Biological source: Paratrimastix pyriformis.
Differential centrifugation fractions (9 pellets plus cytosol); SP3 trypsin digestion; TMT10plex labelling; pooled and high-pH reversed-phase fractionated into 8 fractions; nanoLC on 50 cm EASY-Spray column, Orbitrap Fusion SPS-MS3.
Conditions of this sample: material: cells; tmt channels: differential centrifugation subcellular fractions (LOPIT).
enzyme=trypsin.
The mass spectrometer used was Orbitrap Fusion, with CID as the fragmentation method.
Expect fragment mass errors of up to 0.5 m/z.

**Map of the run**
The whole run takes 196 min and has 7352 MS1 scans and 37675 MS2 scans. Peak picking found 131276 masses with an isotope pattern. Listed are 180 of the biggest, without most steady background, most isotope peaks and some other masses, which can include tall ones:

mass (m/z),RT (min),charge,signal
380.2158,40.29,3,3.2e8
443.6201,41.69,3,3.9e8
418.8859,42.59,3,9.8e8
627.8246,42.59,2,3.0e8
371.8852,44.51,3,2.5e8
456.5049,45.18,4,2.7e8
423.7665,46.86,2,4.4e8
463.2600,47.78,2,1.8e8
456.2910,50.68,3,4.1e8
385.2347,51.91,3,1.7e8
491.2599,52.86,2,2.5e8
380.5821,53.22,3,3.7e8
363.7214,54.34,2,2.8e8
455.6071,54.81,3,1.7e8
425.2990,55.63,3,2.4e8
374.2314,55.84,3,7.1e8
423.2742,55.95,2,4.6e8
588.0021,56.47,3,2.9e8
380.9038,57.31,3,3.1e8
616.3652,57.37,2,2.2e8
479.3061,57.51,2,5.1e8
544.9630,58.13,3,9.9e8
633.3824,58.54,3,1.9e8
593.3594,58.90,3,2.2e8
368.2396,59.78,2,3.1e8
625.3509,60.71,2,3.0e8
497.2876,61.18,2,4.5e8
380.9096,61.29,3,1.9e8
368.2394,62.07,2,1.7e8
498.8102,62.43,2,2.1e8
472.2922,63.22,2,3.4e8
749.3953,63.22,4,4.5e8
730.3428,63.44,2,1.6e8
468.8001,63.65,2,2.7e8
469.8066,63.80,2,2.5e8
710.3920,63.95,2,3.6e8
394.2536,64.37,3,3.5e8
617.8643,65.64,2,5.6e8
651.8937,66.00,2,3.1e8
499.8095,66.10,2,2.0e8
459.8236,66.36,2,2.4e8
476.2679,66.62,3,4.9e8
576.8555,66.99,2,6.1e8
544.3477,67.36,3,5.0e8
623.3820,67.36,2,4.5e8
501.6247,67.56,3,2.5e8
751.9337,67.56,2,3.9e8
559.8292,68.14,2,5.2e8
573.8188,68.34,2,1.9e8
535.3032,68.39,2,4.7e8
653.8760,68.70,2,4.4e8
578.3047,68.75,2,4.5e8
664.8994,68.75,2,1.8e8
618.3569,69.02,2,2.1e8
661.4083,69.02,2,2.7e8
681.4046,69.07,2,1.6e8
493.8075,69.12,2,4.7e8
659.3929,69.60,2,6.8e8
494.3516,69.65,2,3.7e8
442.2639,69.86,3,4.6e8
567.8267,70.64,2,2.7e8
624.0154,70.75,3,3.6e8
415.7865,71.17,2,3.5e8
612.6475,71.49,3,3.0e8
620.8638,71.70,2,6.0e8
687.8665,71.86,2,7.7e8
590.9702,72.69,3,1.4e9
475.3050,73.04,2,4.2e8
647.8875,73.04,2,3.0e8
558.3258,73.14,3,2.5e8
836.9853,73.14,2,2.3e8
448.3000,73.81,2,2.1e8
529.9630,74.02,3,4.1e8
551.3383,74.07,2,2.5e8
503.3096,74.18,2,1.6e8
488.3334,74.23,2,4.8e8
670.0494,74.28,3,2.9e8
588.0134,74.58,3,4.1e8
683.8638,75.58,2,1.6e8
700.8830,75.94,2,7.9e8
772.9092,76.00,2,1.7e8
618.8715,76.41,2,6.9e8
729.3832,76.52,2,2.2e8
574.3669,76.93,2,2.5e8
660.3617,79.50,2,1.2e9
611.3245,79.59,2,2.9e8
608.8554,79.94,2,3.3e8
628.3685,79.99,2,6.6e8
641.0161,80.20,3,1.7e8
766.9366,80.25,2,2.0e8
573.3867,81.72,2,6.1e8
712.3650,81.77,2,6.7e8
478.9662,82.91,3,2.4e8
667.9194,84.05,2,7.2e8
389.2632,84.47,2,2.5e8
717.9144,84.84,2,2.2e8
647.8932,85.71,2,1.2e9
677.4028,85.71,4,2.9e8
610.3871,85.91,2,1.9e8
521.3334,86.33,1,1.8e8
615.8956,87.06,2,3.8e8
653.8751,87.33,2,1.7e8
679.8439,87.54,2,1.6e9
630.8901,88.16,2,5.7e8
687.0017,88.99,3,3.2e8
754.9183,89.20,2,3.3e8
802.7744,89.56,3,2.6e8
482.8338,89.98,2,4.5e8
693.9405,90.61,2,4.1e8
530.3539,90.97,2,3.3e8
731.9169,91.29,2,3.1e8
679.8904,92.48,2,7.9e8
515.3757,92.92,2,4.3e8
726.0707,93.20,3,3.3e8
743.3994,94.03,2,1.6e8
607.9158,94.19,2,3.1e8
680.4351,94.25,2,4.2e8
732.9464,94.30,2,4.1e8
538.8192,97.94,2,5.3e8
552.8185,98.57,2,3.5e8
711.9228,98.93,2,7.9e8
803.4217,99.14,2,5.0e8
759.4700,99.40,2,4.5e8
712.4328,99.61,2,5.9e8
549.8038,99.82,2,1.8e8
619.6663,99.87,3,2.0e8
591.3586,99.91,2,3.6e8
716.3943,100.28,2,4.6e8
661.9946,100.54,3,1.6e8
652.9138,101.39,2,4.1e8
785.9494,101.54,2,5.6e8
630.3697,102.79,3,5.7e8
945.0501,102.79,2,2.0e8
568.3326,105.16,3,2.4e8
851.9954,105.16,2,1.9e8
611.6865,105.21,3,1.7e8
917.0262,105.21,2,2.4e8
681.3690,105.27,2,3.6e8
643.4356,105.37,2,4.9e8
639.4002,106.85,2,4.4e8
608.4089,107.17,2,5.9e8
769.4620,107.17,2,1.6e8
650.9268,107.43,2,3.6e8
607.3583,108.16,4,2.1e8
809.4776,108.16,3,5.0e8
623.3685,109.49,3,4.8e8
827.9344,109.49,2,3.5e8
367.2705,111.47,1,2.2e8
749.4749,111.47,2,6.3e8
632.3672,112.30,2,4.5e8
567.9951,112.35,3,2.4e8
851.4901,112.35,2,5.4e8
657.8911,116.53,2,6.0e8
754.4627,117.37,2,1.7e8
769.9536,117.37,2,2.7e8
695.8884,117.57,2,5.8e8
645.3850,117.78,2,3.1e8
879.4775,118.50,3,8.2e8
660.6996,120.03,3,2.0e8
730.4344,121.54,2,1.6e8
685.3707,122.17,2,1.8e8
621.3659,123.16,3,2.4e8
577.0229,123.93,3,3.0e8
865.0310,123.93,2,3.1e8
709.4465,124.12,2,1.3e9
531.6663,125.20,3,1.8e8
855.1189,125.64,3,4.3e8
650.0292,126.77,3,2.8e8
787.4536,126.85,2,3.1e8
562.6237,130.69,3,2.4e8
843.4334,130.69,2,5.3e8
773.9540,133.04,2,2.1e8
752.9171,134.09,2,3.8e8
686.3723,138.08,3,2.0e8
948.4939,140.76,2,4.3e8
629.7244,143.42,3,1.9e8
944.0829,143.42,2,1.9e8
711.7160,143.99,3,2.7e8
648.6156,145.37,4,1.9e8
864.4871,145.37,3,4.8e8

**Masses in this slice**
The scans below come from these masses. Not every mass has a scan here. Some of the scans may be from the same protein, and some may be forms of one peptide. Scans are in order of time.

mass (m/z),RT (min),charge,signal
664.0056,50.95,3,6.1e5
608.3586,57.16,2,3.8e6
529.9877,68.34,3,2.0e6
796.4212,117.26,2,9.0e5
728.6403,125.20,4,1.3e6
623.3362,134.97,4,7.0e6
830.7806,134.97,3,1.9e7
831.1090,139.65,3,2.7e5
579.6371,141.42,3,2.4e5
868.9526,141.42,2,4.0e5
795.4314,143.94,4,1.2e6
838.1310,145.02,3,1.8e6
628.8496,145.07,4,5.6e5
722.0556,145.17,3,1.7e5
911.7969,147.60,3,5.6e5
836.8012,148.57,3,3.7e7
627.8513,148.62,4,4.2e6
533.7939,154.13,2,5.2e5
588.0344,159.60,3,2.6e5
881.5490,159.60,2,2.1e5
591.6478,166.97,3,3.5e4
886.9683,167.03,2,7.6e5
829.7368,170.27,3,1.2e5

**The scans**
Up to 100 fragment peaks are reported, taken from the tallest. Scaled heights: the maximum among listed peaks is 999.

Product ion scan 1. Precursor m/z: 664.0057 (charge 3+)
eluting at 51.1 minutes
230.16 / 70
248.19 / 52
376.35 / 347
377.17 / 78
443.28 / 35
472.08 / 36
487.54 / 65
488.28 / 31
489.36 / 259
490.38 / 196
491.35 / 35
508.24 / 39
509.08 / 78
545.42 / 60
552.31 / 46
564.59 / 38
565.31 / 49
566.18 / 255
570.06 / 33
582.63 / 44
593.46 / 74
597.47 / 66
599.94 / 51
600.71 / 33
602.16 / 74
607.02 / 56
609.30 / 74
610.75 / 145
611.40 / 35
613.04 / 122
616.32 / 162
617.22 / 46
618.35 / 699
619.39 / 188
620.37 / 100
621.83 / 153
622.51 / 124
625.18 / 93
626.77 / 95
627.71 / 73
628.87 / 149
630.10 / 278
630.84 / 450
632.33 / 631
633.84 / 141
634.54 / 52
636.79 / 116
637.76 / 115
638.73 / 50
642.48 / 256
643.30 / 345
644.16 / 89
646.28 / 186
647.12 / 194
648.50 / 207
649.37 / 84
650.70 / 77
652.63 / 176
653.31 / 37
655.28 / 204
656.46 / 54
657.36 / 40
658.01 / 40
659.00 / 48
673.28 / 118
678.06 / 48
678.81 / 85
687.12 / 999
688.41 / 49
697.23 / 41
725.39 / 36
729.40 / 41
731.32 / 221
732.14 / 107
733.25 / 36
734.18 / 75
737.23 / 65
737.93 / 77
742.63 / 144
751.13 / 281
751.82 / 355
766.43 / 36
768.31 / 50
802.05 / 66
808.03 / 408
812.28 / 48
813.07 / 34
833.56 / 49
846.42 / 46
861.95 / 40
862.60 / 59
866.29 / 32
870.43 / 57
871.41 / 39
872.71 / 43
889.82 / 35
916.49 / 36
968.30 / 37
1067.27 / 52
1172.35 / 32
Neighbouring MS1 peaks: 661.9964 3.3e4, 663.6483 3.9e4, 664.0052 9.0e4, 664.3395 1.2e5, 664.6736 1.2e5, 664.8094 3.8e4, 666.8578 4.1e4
ID: LHHEC(cam)GPGQNEIELK(tmt) - 0.99
From: Glutamine synthetase (PAPYR_6825, A0ABQ8UJ02)
Explained peaks: 376.35 -> y1, 377.17 -> y1 13C, 489.36 -> y2, 566.18 -> b10^2, 618.35 -> y3, 619.39 -> y3 13C, 628.87 -> y9^2, 630.10 -> b11^2, 648.50 -> y10-H2O^2, 687.12 -> b12^2, 731.32 -> y4, 732.14 -> y4 13C, 734.18 -> b6, 751.82 -> b13^2, 802.05 -> y12^2, 808.03 -> b14^2

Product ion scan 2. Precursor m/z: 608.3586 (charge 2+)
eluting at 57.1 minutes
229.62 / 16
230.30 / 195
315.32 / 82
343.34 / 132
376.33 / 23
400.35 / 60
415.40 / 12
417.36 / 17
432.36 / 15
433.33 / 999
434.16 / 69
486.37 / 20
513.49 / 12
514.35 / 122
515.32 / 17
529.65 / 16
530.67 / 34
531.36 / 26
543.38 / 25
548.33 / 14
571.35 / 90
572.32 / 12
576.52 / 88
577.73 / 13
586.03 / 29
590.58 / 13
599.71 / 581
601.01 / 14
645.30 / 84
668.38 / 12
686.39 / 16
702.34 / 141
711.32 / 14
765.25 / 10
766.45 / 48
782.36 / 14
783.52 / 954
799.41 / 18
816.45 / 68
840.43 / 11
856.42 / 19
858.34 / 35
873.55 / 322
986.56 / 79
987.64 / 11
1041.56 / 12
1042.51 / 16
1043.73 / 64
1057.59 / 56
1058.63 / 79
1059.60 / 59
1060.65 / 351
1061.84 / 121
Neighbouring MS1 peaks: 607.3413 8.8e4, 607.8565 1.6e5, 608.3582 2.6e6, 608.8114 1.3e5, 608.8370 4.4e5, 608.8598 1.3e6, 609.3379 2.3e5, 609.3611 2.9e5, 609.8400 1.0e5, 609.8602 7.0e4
ID: (tmt)-IGNGPDGK(tmt) - 0.99
From: Glutamine synthetase (PAPYR_6825, A0ABQ8UJ02)
Explained peaks: 315.32 -> a1, 343.34 -> b1, 376.33 -> y1, 400.35 -> b2, 433.33 -> y2, 434.16 -> y2 13C, 486.37 -> a3, 514.35 -> b3, 515.32 -> b3 13C, 531.36 -> y3-NH3, 543.38 -> a4, 548.33 -> y3, 571.35 -> b4, 572.32 -> b4 13C, 599.71 -> prec-H2O^2, 645.30 -> y4, 668.38 -> b5, 702.34 -> y5, 766.45 -> b6-NH3, 783.52 -> b6, 816.45 -> y6, 840.43 -> b7, 873.55 -> y7

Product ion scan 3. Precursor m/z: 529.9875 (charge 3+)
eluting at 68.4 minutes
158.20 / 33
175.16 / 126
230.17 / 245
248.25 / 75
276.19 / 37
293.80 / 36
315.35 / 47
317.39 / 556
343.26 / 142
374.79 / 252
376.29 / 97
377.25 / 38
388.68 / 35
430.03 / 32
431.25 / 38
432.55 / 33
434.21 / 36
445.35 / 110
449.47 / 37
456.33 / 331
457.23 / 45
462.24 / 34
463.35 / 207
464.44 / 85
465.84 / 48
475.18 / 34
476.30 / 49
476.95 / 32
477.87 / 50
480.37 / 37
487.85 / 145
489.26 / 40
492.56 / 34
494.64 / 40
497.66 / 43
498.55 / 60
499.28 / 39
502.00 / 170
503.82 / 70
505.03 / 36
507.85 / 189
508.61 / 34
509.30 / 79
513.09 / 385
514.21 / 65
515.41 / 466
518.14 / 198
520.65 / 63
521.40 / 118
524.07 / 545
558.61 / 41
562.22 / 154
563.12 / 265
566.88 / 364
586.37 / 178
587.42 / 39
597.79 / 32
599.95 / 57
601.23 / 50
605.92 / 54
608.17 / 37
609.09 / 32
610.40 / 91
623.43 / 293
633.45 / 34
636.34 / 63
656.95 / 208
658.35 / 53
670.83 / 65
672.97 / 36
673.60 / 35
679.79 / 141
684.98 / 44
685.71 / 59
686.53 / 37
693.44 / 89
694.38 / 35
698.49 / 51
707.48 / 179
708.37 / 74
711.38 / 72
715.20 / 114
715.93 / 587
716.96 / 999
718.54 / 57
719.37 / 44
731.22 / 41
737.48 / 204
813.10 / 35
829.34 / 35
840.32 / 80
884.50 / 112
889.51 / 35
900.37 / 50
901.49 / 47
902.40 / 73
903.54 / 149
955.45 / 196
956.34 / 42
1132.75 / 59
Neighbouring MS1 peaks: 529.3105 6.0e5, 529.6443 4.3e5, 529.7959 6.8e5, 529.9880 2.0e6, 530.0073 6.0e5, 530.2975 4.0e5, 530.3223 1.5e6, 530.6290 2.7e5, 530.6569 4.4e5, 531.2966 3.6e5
ID: (tmt)-ILPGTEDK(tmt)TR - 0.99
From: Glutamine synthetase (PAPYR_6825, A0ABQ8UJ02)
Explained peaks: 175.16 -> y1, 276.19 -> y2, 315.35 -> a1, 317.39 -> y3^2, 343.26 -> b1, 374.79 -> y4^2, 456.33 -> b2, 457.23 -> b2 13C, 518.14 -> y7^2, 524.07 -> prec-H2O^3, 566.88 -> y8^2, 610.40 -> b4, 623.43 -> y9^2, 633.45 -> y3, 656.95 -> b8^2, 693.44 -> b5-H2O, 694.38 -> b5-H2O 13C, 707.48 -> b9^2, 711.38 -> b5, 955.45 -> b7, 956.34 -> b7 13C, 1132.75 -> y8

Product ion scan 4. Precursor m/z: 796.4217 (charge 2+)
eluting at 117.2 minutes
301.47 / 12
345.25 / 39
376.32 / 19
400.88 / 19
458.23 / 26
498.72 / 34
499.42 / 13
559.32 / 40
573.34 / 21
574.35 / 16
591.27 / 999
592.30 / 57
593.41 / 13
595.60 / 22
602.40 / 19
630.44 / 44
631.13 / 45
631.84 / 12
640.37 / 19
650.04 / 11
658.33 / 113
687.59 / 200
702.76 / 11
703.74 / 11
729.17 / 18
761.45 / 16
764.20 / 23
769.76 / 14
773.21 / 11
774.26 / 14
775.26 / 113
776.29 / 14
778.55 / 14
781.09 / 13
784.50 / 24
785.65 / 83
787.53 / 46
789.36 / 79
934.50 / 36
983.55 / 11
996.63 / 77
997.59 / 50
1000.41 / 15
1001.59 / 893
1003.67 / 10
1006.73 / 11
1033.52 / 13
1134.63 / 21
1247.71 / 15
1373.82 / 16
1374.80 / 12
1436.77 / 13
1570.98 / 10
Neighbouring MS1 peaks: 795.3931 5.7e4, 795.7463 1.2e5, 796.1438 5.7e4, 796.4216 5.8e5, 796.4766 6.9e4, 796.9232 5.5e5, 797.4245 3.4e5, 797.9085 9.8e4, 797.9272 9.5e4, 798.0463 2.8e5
ID: (tmt)-DLTVMPDPATFR - 0.99
From: Glutamine synthetase (PAPYR_6825, A0ABQ8UJ02)
Explained peaks: 345.25 -> b1, 458.23 -> b2, 559.32 -> b3, 573.34 -> y5-H2O, 591.27 -> y5, 592.30 -> y5 13C, 630.44 -> a4, 658.33 -> b4, 787.53 -> prec-H2O^2, 789.36 -> b5, 934.50 -> y8, 1001.59 -> b7, 1134.63 -> y10

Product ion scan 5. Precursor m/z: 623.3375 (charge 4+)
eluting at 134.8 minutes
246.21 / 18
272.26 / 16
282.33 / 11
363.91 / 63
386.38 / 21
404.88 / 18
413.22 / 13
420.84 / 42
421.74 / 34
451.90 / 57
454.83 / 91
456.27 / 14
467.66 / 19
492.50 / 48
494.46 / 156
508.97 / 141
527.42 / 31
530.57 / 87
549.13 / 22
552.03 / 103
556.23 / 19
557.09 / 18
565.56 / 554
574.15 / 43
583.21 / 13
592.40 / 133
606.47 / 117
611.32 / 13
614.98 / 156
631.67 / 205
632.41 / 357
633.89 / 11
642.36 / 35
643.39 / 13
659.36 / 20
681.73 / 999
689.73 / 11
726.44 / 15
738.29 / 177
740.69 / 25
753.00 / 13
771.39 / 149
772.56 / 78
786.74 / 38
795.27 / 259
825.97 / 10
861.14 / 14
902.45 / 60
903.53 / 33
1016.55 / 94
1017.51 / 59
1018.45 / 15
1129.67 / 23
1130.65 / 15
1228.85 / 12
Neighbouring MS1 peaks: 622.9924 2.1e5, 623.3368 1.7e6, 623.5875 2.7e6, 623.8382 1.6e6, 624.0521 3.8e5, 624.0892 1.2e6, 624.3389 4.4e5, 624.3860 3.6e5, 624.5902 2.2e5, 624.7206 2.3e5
ID: (tmt)-LLADEMNLVC(cam)DFNPK(tmt)PR - 0.99
From: Glutamine synthetase (PAPYR_6825, A0ABQ8UJ02)
Explained peaks: 363.91 -> y4^2, 386.38 -> b5^2, 420.84 -> y5^2, 451.90 -> b6^2, 454.83 -> y9^3, 492.50 -> y10^3, 494.46 -> y6^2, 508.97 -> b7^2, 527.42 -> b3, 530.57 -> y11^3, 552.03 -> y7^2, 565.56 -> b8^2, 574.15 -> y12^3, 614.98 -> b9^2, 631.67 -> y8^2, 642.36 -> b4, 643.39 -> b4 13C, 681.73 -> y9^2, 738.29 -> y10^2, 771.39 -> b5, 772.56 -> b5 13C, 795.27 -> y11^2, 902.45 -> b6, 903.53 -> b6 13C, 1016.55 -> b7, 1017.51 -> b7 13C, 1129.67 -> b8, 1130.65 -> b8 13C

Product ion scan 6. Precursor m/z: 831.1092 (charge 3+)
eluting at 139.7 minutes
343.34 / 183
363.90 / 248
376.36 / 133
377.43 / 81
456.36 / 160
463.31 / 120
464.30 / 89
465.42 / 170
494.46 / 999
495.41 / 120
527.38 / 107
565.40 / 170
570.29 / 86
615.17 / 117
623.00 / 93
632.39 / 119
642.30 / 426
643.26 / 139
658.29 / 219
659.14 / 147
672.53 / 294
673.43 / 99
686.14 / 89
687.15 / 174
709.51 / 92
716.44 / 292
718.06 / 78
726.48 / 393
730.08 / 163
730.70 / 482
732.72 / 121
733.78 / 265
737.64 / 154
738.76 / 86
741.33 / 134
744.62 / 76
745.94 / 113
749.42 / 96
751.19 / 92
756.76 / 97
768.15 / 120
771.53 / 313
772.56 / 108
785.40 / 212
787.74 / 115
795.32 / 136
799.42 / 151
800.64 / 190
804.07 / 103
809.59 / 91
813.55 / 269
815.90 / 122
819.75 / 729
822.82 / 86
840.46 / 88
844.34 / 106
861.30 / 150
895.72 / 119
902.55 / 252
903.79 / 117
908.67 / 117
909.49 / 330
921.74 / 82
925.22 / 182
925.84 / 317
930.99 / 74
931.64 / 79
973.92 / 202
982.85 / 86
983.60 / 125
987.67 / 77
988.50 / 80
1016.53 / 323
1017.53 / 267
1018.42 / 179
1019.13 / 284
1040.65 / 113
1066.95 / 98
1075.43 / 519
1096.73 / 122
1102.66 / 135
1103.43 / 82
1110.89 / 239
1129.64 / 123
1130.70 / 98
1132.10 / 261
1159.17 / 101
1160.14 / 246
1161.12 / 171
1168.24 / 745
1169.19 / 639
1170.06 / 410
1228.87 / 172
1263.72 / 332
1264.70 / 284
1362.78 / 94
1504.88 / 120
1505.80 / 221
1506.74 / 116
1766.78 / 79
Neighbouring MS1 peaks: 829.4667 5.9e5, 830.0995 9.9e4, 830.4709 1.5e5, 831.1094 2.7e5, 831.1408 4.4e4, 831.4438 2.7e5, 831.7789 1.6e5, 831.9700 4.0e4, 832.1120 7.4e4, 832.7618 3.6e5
Compared with scan 5, the neutral mass is about 0.98 Da heavier. Recurring here: that scan's b4, b5, b6, b7, b8, b8^2, b9^2 and y4^2.
ID: (tmt)-LLADEMNLVC(cam)DFN(deam)PK(tmt)PR - 0.60; another sequence or form - 0.40
From: Glutamine synthetase (PAPYR_6825, A0ABQ8UJ02), if the peptide is right
Explained peaks: 343.34 -> b1, 363.90 -> y4^2, 456.36 -> b2, 527.38 -> b3, 565.40 -> b8^2, 615.17 -> b9^2, 632.39 -> y8^2, 642.30 -> b4, 643.26 -> b4 13C, 709.51 -> y4-NH3, 726.48 -> y4, 771.53 -> b5, 772.56 -> b5 13C, 861.30 -> y12^2, 902.55 -> b6, 925.84 -> y13^2, 988.50 -> y6 or a7, 1016.53 -> b7, 1017.53 -> b7 13C, 1075.43 -> y16^2, 1110.89 -> b15^2, 1129.64 -> b8, 1130.70 -> b8 13C, 1159.17 -> b16^2, 1263.72 -> y8, 1264.70 -> y8 13C, 1362.78 -> y9

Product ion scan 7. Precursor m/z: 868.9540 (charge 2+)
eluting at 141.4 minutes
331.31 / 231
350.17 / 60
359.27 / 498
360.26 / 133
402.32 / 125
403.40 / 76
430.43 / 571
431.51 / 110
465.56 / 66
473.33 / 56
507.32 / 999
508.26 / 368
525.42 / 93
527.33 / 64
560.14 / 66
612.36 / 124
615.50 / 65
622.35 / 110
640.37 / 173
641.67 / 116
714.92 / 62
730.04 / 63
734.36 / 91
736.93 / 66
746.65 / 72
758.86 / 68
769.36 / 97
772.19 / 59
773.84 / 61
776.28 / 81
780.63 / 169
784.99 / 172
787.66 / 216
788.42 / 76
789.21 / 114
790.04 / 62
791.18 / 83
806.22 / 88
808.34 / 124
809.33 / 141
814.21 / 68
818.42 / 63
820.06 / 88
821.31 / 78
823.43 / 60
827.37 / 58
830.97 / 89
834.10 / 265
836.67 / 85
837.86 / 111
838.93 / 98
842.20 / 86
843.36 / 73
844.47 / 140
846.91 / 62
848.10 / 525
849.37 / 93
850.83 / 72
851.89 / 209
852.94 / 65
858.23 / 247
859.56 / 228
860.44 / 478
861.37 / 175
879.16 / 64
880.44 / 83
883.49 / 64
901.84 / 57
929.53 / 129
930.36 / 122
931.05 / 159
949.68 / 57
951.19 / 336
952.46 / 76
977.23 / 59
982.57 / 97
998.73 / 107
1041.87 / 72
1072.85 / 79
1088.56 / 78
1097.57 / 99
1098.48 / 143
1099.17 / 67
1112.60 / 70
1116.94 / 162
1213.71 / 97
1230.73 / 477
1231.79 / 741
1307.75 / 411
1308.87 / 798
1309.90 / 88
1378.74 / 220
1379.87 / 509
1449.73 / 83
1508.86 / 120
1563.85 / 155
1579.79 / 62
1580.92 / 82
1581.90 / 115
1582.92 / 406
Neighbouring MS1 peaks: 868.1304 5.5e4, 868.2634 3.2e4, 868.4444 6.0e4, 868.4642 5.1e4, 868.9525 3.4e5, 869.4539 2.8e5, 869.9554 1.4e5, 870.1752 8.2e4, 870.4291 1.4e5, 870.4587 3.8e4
ID: (tmt)-EAPIFAAWDFANR - 0.99
From: Glutamine synthetase (PAPYR_6825, A0ABQ8UJ02)
Explained peaks: 331.31 -> a1, 359.27 -> b1, 360.26 -> y3, 402.32 -> a2, 430.43 -> b2, 431.51 -> b2 13C, 507.32 -> y4, 508.26 -> y4 13C, 527.33 -> b3, 612.36 -> a4, 622.35 -> y5, 640.37 -> b4, 787.66 -> b5, 808.34 -> y6, 860.44 -> prec-H2O^2, 929.53 -> b7, 1097.57 -> y9, 1230.73 -> b9, 1307.75 -> y11, 1378.74 -> y12

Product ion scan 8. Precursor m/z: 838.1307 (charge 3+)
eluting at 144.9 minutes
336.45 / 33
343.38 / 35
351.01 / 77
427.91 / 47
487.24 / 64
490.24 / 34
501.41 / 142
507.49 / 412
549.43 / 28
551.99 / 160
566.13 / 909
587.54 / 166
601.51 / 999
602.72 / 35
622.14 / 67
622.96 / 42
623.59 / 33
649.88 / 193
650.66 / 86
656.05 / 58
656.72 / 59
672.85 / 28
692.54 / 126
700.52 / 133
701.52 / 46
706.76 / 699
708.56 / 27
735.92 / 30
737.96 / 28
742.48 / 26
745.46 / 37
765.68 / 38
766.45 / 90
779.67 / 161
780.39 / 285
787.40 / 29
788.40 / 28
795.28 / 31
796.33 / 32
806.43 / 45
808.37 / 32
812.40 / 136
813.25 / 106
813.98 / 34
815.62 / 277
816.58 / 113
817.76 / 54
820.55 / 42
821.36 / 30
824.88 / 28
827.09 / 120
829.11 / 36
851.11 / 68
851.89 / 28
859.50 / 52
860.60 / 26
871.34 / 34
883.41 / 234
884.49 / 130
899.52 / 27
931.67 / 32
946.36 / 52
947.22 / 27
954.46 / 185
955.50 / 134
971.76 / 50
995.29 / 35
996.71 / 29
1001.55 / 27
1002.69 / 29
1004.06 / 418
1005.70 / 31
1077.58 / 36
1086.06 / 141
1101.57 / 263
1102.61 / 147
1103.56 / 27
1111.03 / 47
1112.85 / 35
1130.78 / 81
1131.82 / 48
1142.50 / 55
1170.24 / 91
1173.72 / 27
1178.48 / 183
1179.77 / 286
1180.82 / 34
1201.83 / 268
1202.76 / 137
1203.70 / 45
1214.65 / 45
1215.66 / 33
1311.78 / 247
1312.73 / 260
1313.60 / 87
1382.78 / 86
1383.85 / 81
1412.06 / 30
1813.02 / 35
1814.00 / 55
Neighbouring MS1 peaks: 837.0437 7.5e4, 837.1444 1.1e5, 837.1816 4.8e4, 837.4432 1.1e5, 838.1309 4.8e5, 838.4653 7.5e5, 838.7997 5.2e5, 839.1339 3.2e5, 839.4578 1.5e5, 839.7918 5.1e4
ID: (tmt)-LK(tmt)PGFEAPIFAAW(kyn)DFANR - 0.90
From: Glutamine synthetase (PAPYR_6825, A0ABQ8UJ02)
Explained peaks: 343.38 -> b1, 351.01 -> b2^2, 427.91 -> b4^2, 501.41 -> b5^2, 507.49 -> y4, 566.13 -> b6^2, 601.51 -> b7^2, 649.88 -> b8^2, 700.52 -> b2, 701.52 -> b2 13C, 706.76 -> b9^2, 779.67 -> b3-H2O, 780.39 -> b10^2, 812.40 -> y6, 815.62 -> b11^2, 851.11 -> b12^2, 883.41 -> y7, 884.49 -> y7 13C, 954.46 -> y8, 955.50 -> y8 13C, 1086.06 -> y17^2, 1101.57 -> y9, 1102.61 -> y9 13C, 1130.78 -> b6, 1131.82 -> b6 13C, 1201.83 -> b7, 1202.76 -> b7 13C, 1214.65 -> y10, 1215.66 -> y10 13C, 1311.78 -> y11, 1382.78 -> y12, 1383.85 -> y12 13C, 1412.06 -> b9, 1813.02 -> y16

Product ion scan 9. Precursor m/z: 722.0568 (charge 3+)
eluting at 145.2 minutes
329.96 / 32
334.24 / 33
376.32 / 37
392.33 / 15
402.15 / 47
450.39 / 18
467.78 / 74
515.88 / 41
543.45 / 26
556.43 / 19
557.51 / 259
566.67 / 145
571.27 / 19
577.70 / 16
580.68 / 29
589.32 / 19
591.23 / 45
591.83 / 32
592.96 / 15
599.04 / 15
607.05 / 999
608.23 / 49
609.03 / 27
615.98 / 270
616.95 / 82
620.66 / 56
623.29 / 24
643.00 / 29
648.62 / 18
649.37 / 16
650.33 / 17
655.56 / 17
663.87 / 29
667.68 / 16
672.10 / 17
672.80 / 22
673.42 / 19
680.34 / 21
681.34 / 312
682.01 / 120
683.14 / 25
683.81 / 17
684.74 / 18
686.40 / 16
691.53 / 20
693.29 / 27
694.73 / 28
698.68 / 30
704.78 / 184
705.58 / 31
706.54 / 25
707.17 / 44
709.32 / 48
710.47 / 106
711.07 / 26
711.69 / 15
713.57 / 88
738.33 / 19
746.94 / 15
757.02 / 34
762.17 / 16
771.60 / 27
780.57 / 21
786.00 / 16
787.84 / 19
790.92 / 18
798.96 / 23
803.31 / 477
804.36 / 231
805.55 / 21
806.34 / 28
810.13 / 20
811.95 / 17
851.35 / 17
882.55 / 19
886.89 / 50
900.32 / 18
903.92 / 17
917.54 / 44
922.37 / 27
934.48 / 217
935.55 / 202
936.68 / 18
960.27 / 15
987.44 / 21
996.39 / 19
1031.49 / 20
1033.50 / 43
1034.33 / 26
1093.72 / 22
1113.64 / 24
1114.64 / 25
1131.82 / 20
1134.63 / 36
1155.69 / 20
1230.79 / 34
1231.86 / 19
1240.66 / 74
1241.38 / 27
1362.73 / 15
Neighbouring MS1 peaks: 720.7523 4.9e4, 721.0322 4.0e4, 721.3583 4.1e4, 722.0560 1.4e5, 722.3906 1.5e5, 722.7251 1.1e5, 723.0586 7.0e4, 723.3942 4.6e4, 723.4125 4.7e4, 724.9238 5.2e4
Compared with scan 4, this peptide measures about 572.32 Da heavier. The peaks in common include that scan's y5, y8 and y10. Moved by the same mass: that scan's b1 to 917.54 (b7 here), b4 to 1230.79 (b10 here).
ID: (tmt)-LSITASDLTVMPDPATFR - 0.99
From: Glutamine synthetase (PAPYR_6825, A0ABQ8UJ02)
Explained peaks: 543.45 -> b3, 557.51 -> b9-H2O^2, 566.67 -> b9^2, 591.23 -> y5, 607.05 -> b10-H2O^2, 615.98 -> b10^2, 681.34 -> b11^2, 682.01 -> y12^2, 803.31 -> y7, 804.36 -> y7 13C, 917.54 -> b7, 934.48 -> y8, 1033.50 -> y9, 1034.33 -> y9 13C, 1113.64 -> b9-H2O, 1134.63 -> y10, 1230.79 -> b10, 1231.86 -> b10 13C

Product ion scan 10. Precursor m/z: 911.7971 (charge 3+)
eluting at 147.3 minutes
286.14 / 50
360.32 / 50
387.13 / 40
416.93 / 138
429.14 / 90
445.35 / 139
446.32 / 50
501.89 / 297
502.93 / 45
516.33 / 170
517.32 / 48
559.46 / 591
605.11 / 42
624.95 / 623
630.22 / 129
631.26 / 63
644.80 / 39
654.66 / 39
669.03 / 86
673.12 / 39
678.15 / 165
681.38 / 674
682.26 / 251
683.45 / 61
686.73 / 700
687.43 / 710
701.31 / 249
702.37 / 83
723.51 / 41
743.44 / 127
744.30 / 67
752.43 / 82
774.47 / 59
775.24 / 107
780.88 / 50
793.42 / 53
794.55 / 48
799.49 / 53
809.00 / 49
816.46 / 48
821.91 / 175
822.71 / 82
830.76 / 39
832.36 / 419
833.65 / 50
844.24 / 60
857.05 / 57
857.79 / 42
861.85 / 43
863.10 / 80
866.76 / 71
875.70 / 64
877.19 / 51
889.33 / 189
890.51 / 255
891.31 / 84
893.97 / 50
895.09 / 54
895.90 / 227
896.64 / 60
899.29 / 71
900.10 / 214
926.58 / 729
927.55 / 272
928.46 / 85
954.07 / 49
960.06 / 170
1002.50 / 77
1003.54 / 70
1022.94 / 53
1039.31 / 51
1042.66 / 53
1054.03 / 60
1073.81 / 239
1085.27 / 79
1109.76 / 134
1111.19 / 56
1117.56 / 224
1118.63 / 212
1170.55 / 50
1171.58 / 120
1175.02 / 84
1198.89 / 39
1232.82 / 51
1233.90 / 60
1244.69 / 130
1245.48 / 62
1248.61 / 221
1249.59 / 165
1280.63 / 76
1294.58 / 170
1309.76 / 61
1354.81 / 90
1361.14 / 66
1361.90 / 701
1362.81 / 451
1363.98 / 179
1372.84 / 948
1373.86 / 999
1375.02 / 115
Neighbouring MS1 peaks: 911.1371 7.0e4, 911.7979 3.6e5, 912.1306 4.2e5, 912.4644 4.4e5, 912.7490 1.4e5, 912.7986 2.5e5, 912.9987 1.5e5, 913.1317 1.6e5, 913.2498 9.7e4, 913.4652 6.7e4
ID: (tmt)-EEAAAMGIDMLPTTM(ox)PEAIEVLR - 0.99
From: Glutamine synthetase (PAPYR_6825, A0ABQ8UJ02)
Explained peaks: 416.93 -> b6^2, 516.33 -> y4, 517.32 -> y4 13C, 559.46 -> b3, 624.95 -> b10^2, 630.22 -> b4, 631.26 -> b4 13C, 681.38 -> b11^2, 686.73 -> y12^2, 701.31 -> b5, 702.37 -> b5 13C, 743.44 -> y13^2, 809.00 -> y14^2, 821.91 -> b14-H2O^2, 832.36 -> b6, 866.76 -> y15^2, 889.33 -> b7, 926.58 -> y8, 927.55 -> y8 13C, 1002.50 -> b8, 1073.81 -> y9, 1109.76 -> b19^2, 1117.56 -> b9, 1248.61 -> b10, 1249.59 -> b10 13C, 1361.90 -> b11, 1362.81 -> b11 13C, 1372.84 -> y12, 1373.86 -> y12 13C

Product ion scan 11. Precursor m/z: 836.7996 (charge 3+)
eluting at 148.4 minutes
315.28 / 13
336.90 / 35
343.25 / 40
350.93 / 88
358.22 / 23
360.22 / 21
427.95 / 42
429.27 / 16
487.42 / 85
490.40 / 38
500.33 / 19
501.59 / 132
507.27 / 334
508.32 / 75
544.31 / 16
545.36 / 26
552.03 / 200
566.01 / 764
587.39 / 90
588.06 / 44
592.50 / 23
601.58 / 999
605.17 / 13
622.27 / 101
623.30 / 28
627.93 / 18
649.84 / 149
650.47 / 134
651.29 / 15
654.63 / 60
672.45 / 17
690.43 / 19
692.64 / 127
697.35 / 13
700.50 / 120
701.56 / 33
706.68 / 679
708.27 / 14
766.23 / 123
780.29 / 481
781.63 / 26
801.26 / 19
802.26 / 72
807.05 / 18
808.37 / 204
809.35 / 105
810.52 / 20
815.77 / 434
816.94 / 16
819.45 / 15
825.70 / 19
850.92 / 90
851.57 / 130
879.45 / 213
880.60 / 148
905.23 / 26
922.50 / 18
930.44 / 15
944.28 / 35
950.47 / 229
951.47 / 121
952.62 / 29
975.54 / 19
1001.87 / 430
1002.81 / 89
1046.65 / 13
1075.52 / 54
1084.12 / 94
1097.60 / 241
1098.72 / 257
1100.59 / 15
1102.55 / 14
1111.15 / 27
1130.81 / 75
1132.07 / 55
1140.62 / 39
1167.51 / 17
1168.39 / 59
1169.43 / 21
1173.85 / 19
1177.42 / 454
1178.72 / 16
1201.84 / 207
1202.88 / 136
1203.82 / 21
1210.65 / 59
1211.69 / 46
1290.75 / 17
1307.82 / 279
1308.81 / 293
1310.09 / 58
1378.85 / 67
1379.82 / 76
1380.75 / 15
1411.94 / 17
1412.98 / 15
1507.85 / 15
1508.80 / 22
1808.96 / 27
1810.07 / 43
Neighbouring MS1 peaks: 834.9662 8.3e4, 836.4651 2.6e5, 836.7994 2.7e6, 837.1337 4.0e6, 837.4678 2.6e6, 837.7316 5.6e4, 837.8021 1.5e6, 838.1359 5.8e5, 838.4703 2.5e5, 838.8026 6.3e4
Against scan 8, the neutral mass is about 3.99 Da lighter. Recurring here: that scan's b7^2, b8^2, b9, b9^2, b10^2, b11^2, b12^2 and y4. Shifted by that mass: scan 8's y6 to 808.37, y7 to 879.45, y8 to 950.47, y9 to 1097.60, y10 to 1210.65.
ID: (tmt)-LK(tmt)PGFEAPIFAAWDFANR - 0.99
From: Glutamine synthetase (PAPYR_6825, A0ABQ8UJ02)
Explained peaks: 350.93 -> b2^2, 360.22 -> y3, 427.95 -> b4^2, 490.40 -> y4-NH3, 501.59 -> b5^2, 507.27 -> y4, 508.32 -> y4 13C, 566.01 -> b6^2, 601.58 -> b7^2, 622.27 -> y5, 623.30 -> y5 13C, 649.84 -> b8^2, 654.63 -> y11^2, 700.50 -> b2, 701.56 -> b2 13C, 706.68 -> b9^2, 780.29 -> b10^2, 808.37 -> y6, 809.35 -> y6 13C, 815.77 -> b11^2, 850.92 -> b12^2, 879.45 -> y7, 880.60 -> y7 13C, 905.23 -> y16^2, 944.28 -> b13^2, 950.47 -> y8, 951.47 -> y8 13C, 1001.87 -> b14^2 or b5, 1097.60 -> y9, 1130.81 -> b6, 1201.84 -> b7, 1202.88 -> b7 13C, 1210.65 -> y10, 1211.69 -> y10 13C, 1307.82 -> y11, 1378.85 -> y12, 1411.94 -> b9, 1412.98 -> b9 13C, 1808.96 -> y16

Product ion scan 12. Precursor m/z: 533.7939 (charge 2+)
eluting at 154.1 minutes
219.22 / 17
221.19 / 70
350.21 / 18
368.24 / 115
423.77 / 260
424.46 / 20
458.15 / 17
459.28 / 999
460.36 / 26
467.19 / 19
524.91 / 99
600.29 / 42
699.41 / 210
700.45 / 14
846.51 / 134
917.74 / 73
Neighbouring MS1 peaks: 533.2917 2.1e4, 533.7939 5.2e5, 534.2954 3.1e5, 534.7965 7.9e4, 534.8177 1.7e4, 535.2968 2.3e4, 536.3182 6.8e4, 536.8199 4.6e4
ID: (tmt)-DIAAVFAM - 0.99
From: Glutamine synthetase (PAPYR_6825, A0ABQ8UJ02)
Explained peaks: 221.19 -> y2, 350.21 -> y3-H2O, 368.24 -> y3, 524.91 -> prec-H2O^2, 600.29 -> b4, 699.41 -> b5, 700.45 -> b5 13C, 846.51 -> b6, 917.74 -> b7

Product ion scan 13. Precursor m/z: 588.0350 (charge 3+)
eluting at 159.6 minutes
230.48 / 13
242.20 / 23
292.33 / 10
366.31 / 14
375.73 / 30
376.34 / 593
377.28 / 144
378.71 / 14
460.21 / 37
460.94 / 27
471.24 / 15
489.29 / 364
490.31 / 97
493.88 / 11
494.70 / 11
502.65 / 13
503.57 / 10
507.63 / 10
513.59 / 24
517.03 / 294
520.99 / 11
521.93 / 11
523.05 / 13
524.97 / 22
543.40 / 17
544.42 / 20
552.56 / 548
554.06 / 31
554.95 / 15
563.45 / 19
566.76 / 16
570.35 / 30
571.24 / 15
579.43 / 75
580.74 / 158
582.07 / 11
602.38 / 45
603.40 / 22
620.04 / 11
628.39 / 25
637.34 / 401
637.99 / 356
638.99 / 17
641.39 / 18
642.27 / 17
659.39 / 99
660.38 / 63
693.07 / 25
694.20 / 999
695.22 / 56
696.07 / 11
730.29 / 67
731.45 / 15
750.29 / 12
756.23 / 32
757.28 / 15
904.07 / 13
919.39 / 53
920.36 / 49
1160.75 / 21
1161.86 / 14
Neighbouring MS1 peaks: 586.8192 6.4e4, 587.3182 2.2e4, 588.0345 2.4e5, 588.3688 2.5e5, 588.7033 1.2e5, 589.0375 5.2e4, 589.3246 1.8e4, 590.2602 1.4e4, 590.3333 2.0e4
ID: (tmt)-DIGLQYIAGLLK(tmt) - 0.99
From: Glutamine synthetase (PAPYR_6825, A0ABQ8UJ02)
Explained peaks: 376.34 -> y1, 377.28 -> y1 13C, 460.21 -> b6^2, 489.29 -> y2, 490.31 -> y2 13C, 517.03 -> b7^2, 552.56 -> b8^2, 580.74 -> b9^2, 602.38 -> y3, 603.40 -> y3 13C, 637.34 -> b10^2, 659.39 -> y4, 694.20 -> b11^2, 730.29 -> y5, 731.45 -> y5 13C, 756.23 -> b5, 757.28 -> b5 13C, 919.39 -> b6, 1160.75 -> b9, 1161.86 -> b9 13C

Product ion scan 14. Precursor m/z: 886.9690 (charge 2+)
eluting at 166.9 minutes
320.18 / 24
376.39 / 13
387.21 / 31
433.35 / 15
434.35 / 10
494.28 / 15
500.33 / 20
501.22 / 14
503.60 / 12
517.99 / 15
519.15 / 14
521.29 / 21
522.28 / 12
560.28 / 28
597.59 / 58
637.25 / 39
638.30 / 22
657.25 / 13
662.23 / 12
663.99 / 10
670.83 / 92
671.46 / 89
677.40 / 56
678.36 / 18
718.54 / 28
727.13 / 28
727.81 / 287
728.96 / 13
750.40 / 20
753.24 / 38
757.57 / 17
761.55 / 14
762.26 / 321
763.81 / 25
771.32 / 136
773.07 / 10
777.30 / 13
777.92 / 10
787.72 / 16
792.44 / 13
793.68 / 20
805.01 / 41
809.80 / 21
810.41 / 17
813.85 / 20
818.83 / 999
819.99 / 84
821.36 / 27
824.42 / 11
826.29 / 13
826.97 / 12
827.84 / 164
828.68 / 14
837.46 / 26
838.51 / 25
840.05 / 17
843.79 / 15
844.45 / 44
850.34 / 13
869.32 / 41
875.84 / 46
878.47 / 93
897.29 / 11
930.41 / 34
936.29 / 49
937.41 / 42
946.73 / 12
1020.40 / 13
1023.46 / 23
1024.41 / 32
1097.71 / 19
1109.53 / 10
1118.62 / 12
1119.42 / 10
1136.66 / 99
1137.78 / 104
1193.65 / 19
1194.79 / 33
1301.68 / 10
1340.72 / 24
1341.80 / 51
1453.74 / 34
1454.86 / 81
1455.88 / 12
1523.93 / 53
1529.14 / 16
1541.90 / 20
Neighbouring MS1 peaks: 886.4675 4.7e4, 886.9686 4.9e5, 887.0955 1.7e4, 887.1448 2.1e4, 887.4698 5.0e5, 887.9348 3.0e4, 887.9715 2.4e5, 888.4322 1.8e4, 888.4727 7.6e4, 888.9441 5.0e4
ID: (tmt)-SGFGVDGSSIGFLSIT - 0.90
From: Glutamine synthetase (PAPYR_6825, A0ABQ8UJ02)
Explained peaks: 320.18 -> y3, 521.29 -> b3, 560.28 -> b4-H2O, 637.25 -> y6, 638.30 -> y6 13C, 677.40 -> b5, 678.36 -> b5 13C, 821.36 -> a7, 837.46 -> y8, 936.29 -> b8, 1023.46 -> b9, 1136.66 -> b10, 1340.72 -> b12, 1453.74 -> b13

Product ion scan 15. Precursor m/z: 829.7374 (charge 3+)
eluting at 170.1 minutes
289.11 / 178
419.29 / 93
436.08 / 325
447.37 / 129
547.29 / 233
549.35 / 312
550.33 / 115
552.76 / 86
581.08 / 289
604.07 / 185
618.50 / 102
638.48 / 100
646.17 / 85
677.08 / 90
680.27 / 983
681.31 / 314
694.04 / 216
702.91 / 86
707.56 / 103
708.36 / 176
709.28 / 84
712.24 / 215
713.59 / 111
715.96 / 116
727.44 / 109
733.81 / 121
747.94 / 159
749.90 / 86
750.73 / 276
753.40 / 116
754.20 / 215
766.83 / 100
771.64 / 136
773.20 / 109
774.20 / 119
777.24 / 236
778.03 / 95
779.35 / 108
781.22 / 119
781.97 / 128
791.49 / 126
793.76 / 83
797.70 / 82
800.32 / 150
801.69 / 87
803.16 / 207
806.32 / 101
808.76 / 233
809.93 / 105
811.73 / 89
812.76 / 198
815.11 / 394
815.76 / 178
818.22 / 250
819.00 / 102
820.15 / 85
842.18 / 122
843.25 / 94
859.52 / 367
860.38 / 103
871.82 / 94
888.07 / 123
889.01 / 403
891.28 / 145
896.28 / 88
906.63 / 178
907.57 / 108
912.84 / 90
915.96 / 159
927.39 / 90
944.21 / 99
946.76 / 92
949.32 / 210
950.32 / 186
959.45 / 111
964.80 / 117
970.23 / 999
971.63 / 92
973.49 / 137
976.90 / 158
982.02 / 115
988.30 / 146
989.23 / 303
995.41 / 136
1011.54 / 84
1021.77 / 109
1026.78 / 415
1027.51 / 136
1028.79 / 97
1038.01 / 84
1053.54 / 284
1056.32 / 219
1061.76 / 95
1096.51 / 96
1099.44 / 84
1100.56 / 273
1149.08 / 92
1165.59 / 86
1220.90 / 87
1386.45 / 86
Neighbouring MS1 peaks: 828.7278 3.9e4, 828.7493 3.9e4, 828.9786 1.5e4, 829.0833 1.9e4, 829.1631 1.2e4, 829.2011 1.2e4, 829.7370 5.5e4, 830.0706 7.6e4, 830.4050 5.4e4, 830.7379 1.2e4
ID: (tmt)-M(ox)GFVPEM(ox)FGELEFYLFNR - 0.99
From: Glutamine synthetase (PAPYR_6825, A0ABQ8UJ02)
Explained peaks: 289.11 -> y2, 436.08 -> y3, 549.35 -> y4, 550.33 -> y4 13C, 581.08 -> b3, 680.27 -> b4, 681.31 -> b4 13C, 712.24 -> y5, 777.24 -> b5, 791.49 -> y12^2, 815.11 -> b12^2, 859.52 -> y6, 860.38 -> y6 13C, 970.23 -> b14^2, 988.30 -> y7, 1026.78 -> b15^2, 1027.51 -> y16^2, 1386.45 -> b10

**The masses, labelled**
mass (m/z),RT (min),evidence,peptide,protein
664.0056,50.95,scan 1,LHHEC(cam)GPGQNEIELK(tmt),Glutamine synthetase (A0ABQ8UJ02)
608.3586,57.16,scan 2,(tmt)-IGNGPDGK(tmt),Glutamine synthetase (A0ABQ8UJ02)
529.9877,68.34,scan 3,(tmt)-ILPGTEDK(tmt)TR,Glutamine synthetase (A0ABQ8UJ02)
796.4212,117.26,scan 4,(tmt)-DLTVMPDPATFR,Glutamine synthetase (A0ABQ8UJ02)
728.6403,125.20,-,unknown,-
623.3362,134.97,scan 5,(tmt)-LLADEMNLVC(cam)DFNPK(tmt)PR,Glutamine synthetase (A0ABQ8UJ02)
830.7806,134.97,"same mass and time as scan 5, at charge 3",(tmt)-LLADEMNLVC(cam)DFNPK(tmt)PR,Glutamine synthetase (A0ABQ8UJ02)
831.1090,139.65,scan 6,(tmt)-LLADEMNLVC(cam)DFN(deam)PK(tmt)PR (uncertain),"Glutamine synthetase (A0ABQ8UJ02), if the peptide is right"
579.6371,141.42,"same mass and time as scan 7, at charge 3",(tmt)-EAPIFAAWDFANR,Glutamine synthetase (A0ABQ8UJ02)
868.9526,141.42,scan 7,(tmt)-EAPIFAAWDFANR,Glutamine synthetase (A0ABQ8UJ02)
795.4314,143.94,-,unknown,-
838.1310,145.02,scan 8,(tmt)-LK(tmt)PGFEAPIFAAW(kyn)DFANR,Glutamine synthetase (A0ABQ8UJ02)
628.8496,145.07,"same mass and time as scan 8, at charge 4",(tmt)-LK(tmt)PGFEAPIFAAW(kyn)DFANR,Glutamine synthetase (A0ABQ8UJ02)
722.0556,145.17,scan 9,(tmt)-LSITASDLTVMPDPATFR,Glutamine synthetase (A0ABQ8UJ02)
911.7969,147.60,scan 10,(tmt)-EEAAAMGIDMLPTTM(ox)PEAIEVLR,Glutamine synthetase (A0ABQ8UJ02)
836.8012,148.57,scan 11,(tmt)-LK(tmt)PGFEAPIFAAWDFANR,Glutamine synthetase (A0ABQ8UJ02)
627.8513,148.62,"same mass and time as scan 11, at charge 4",(tmt)-LK(tmt)PGFEAPIFAAWDFANR,Glutamine synthetase (A0ABQ8UJ02)
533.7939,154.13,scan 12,(tmt)-DIAAVFAM,Glutamine synthetase (A0ABQ8UJ02)
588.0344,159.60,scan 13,(tmt)-DIGLQYIAGLLK(tmt),Glutamine synthetase (A0ABQ8UJ02)
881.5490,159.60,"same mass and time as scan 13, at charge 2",(tmt)-DIGLQYIAGLLK(tmt),Glutamine synthetase (A0ABQ8UJ02)
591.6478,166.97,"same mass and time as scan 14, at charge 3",(tmt)-SGFGVDGSSIGFLSIT,Glutamine synthetase (A0ABQ8UJ02)
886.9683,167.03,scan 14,(tmt)-SGFGVDGSSIGFLSIT,Glutamine synthetase (A0ABQ8UJ02)
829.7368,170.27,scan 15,(tmt)-M(ox)GFVPEM(ox)FGELEFYLFNR,Glutamine synthetase (A0ABQ8UJ02)

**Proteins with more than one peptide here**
- Scans 1, 2, 3, 4, 5, 7, 8, 9, 10, 11, 12, 13, 14 and 15: 13 peptides of Glutamine synthetase (PAPYR_6825, A0ABQ8UJ02). These scans cover residues 56-93, 127-144, 184-198, 218-234, 266-277, 281-288, 296-313, 322-331 and 379-401 of its 435 residues. Scan 6 may belong here too.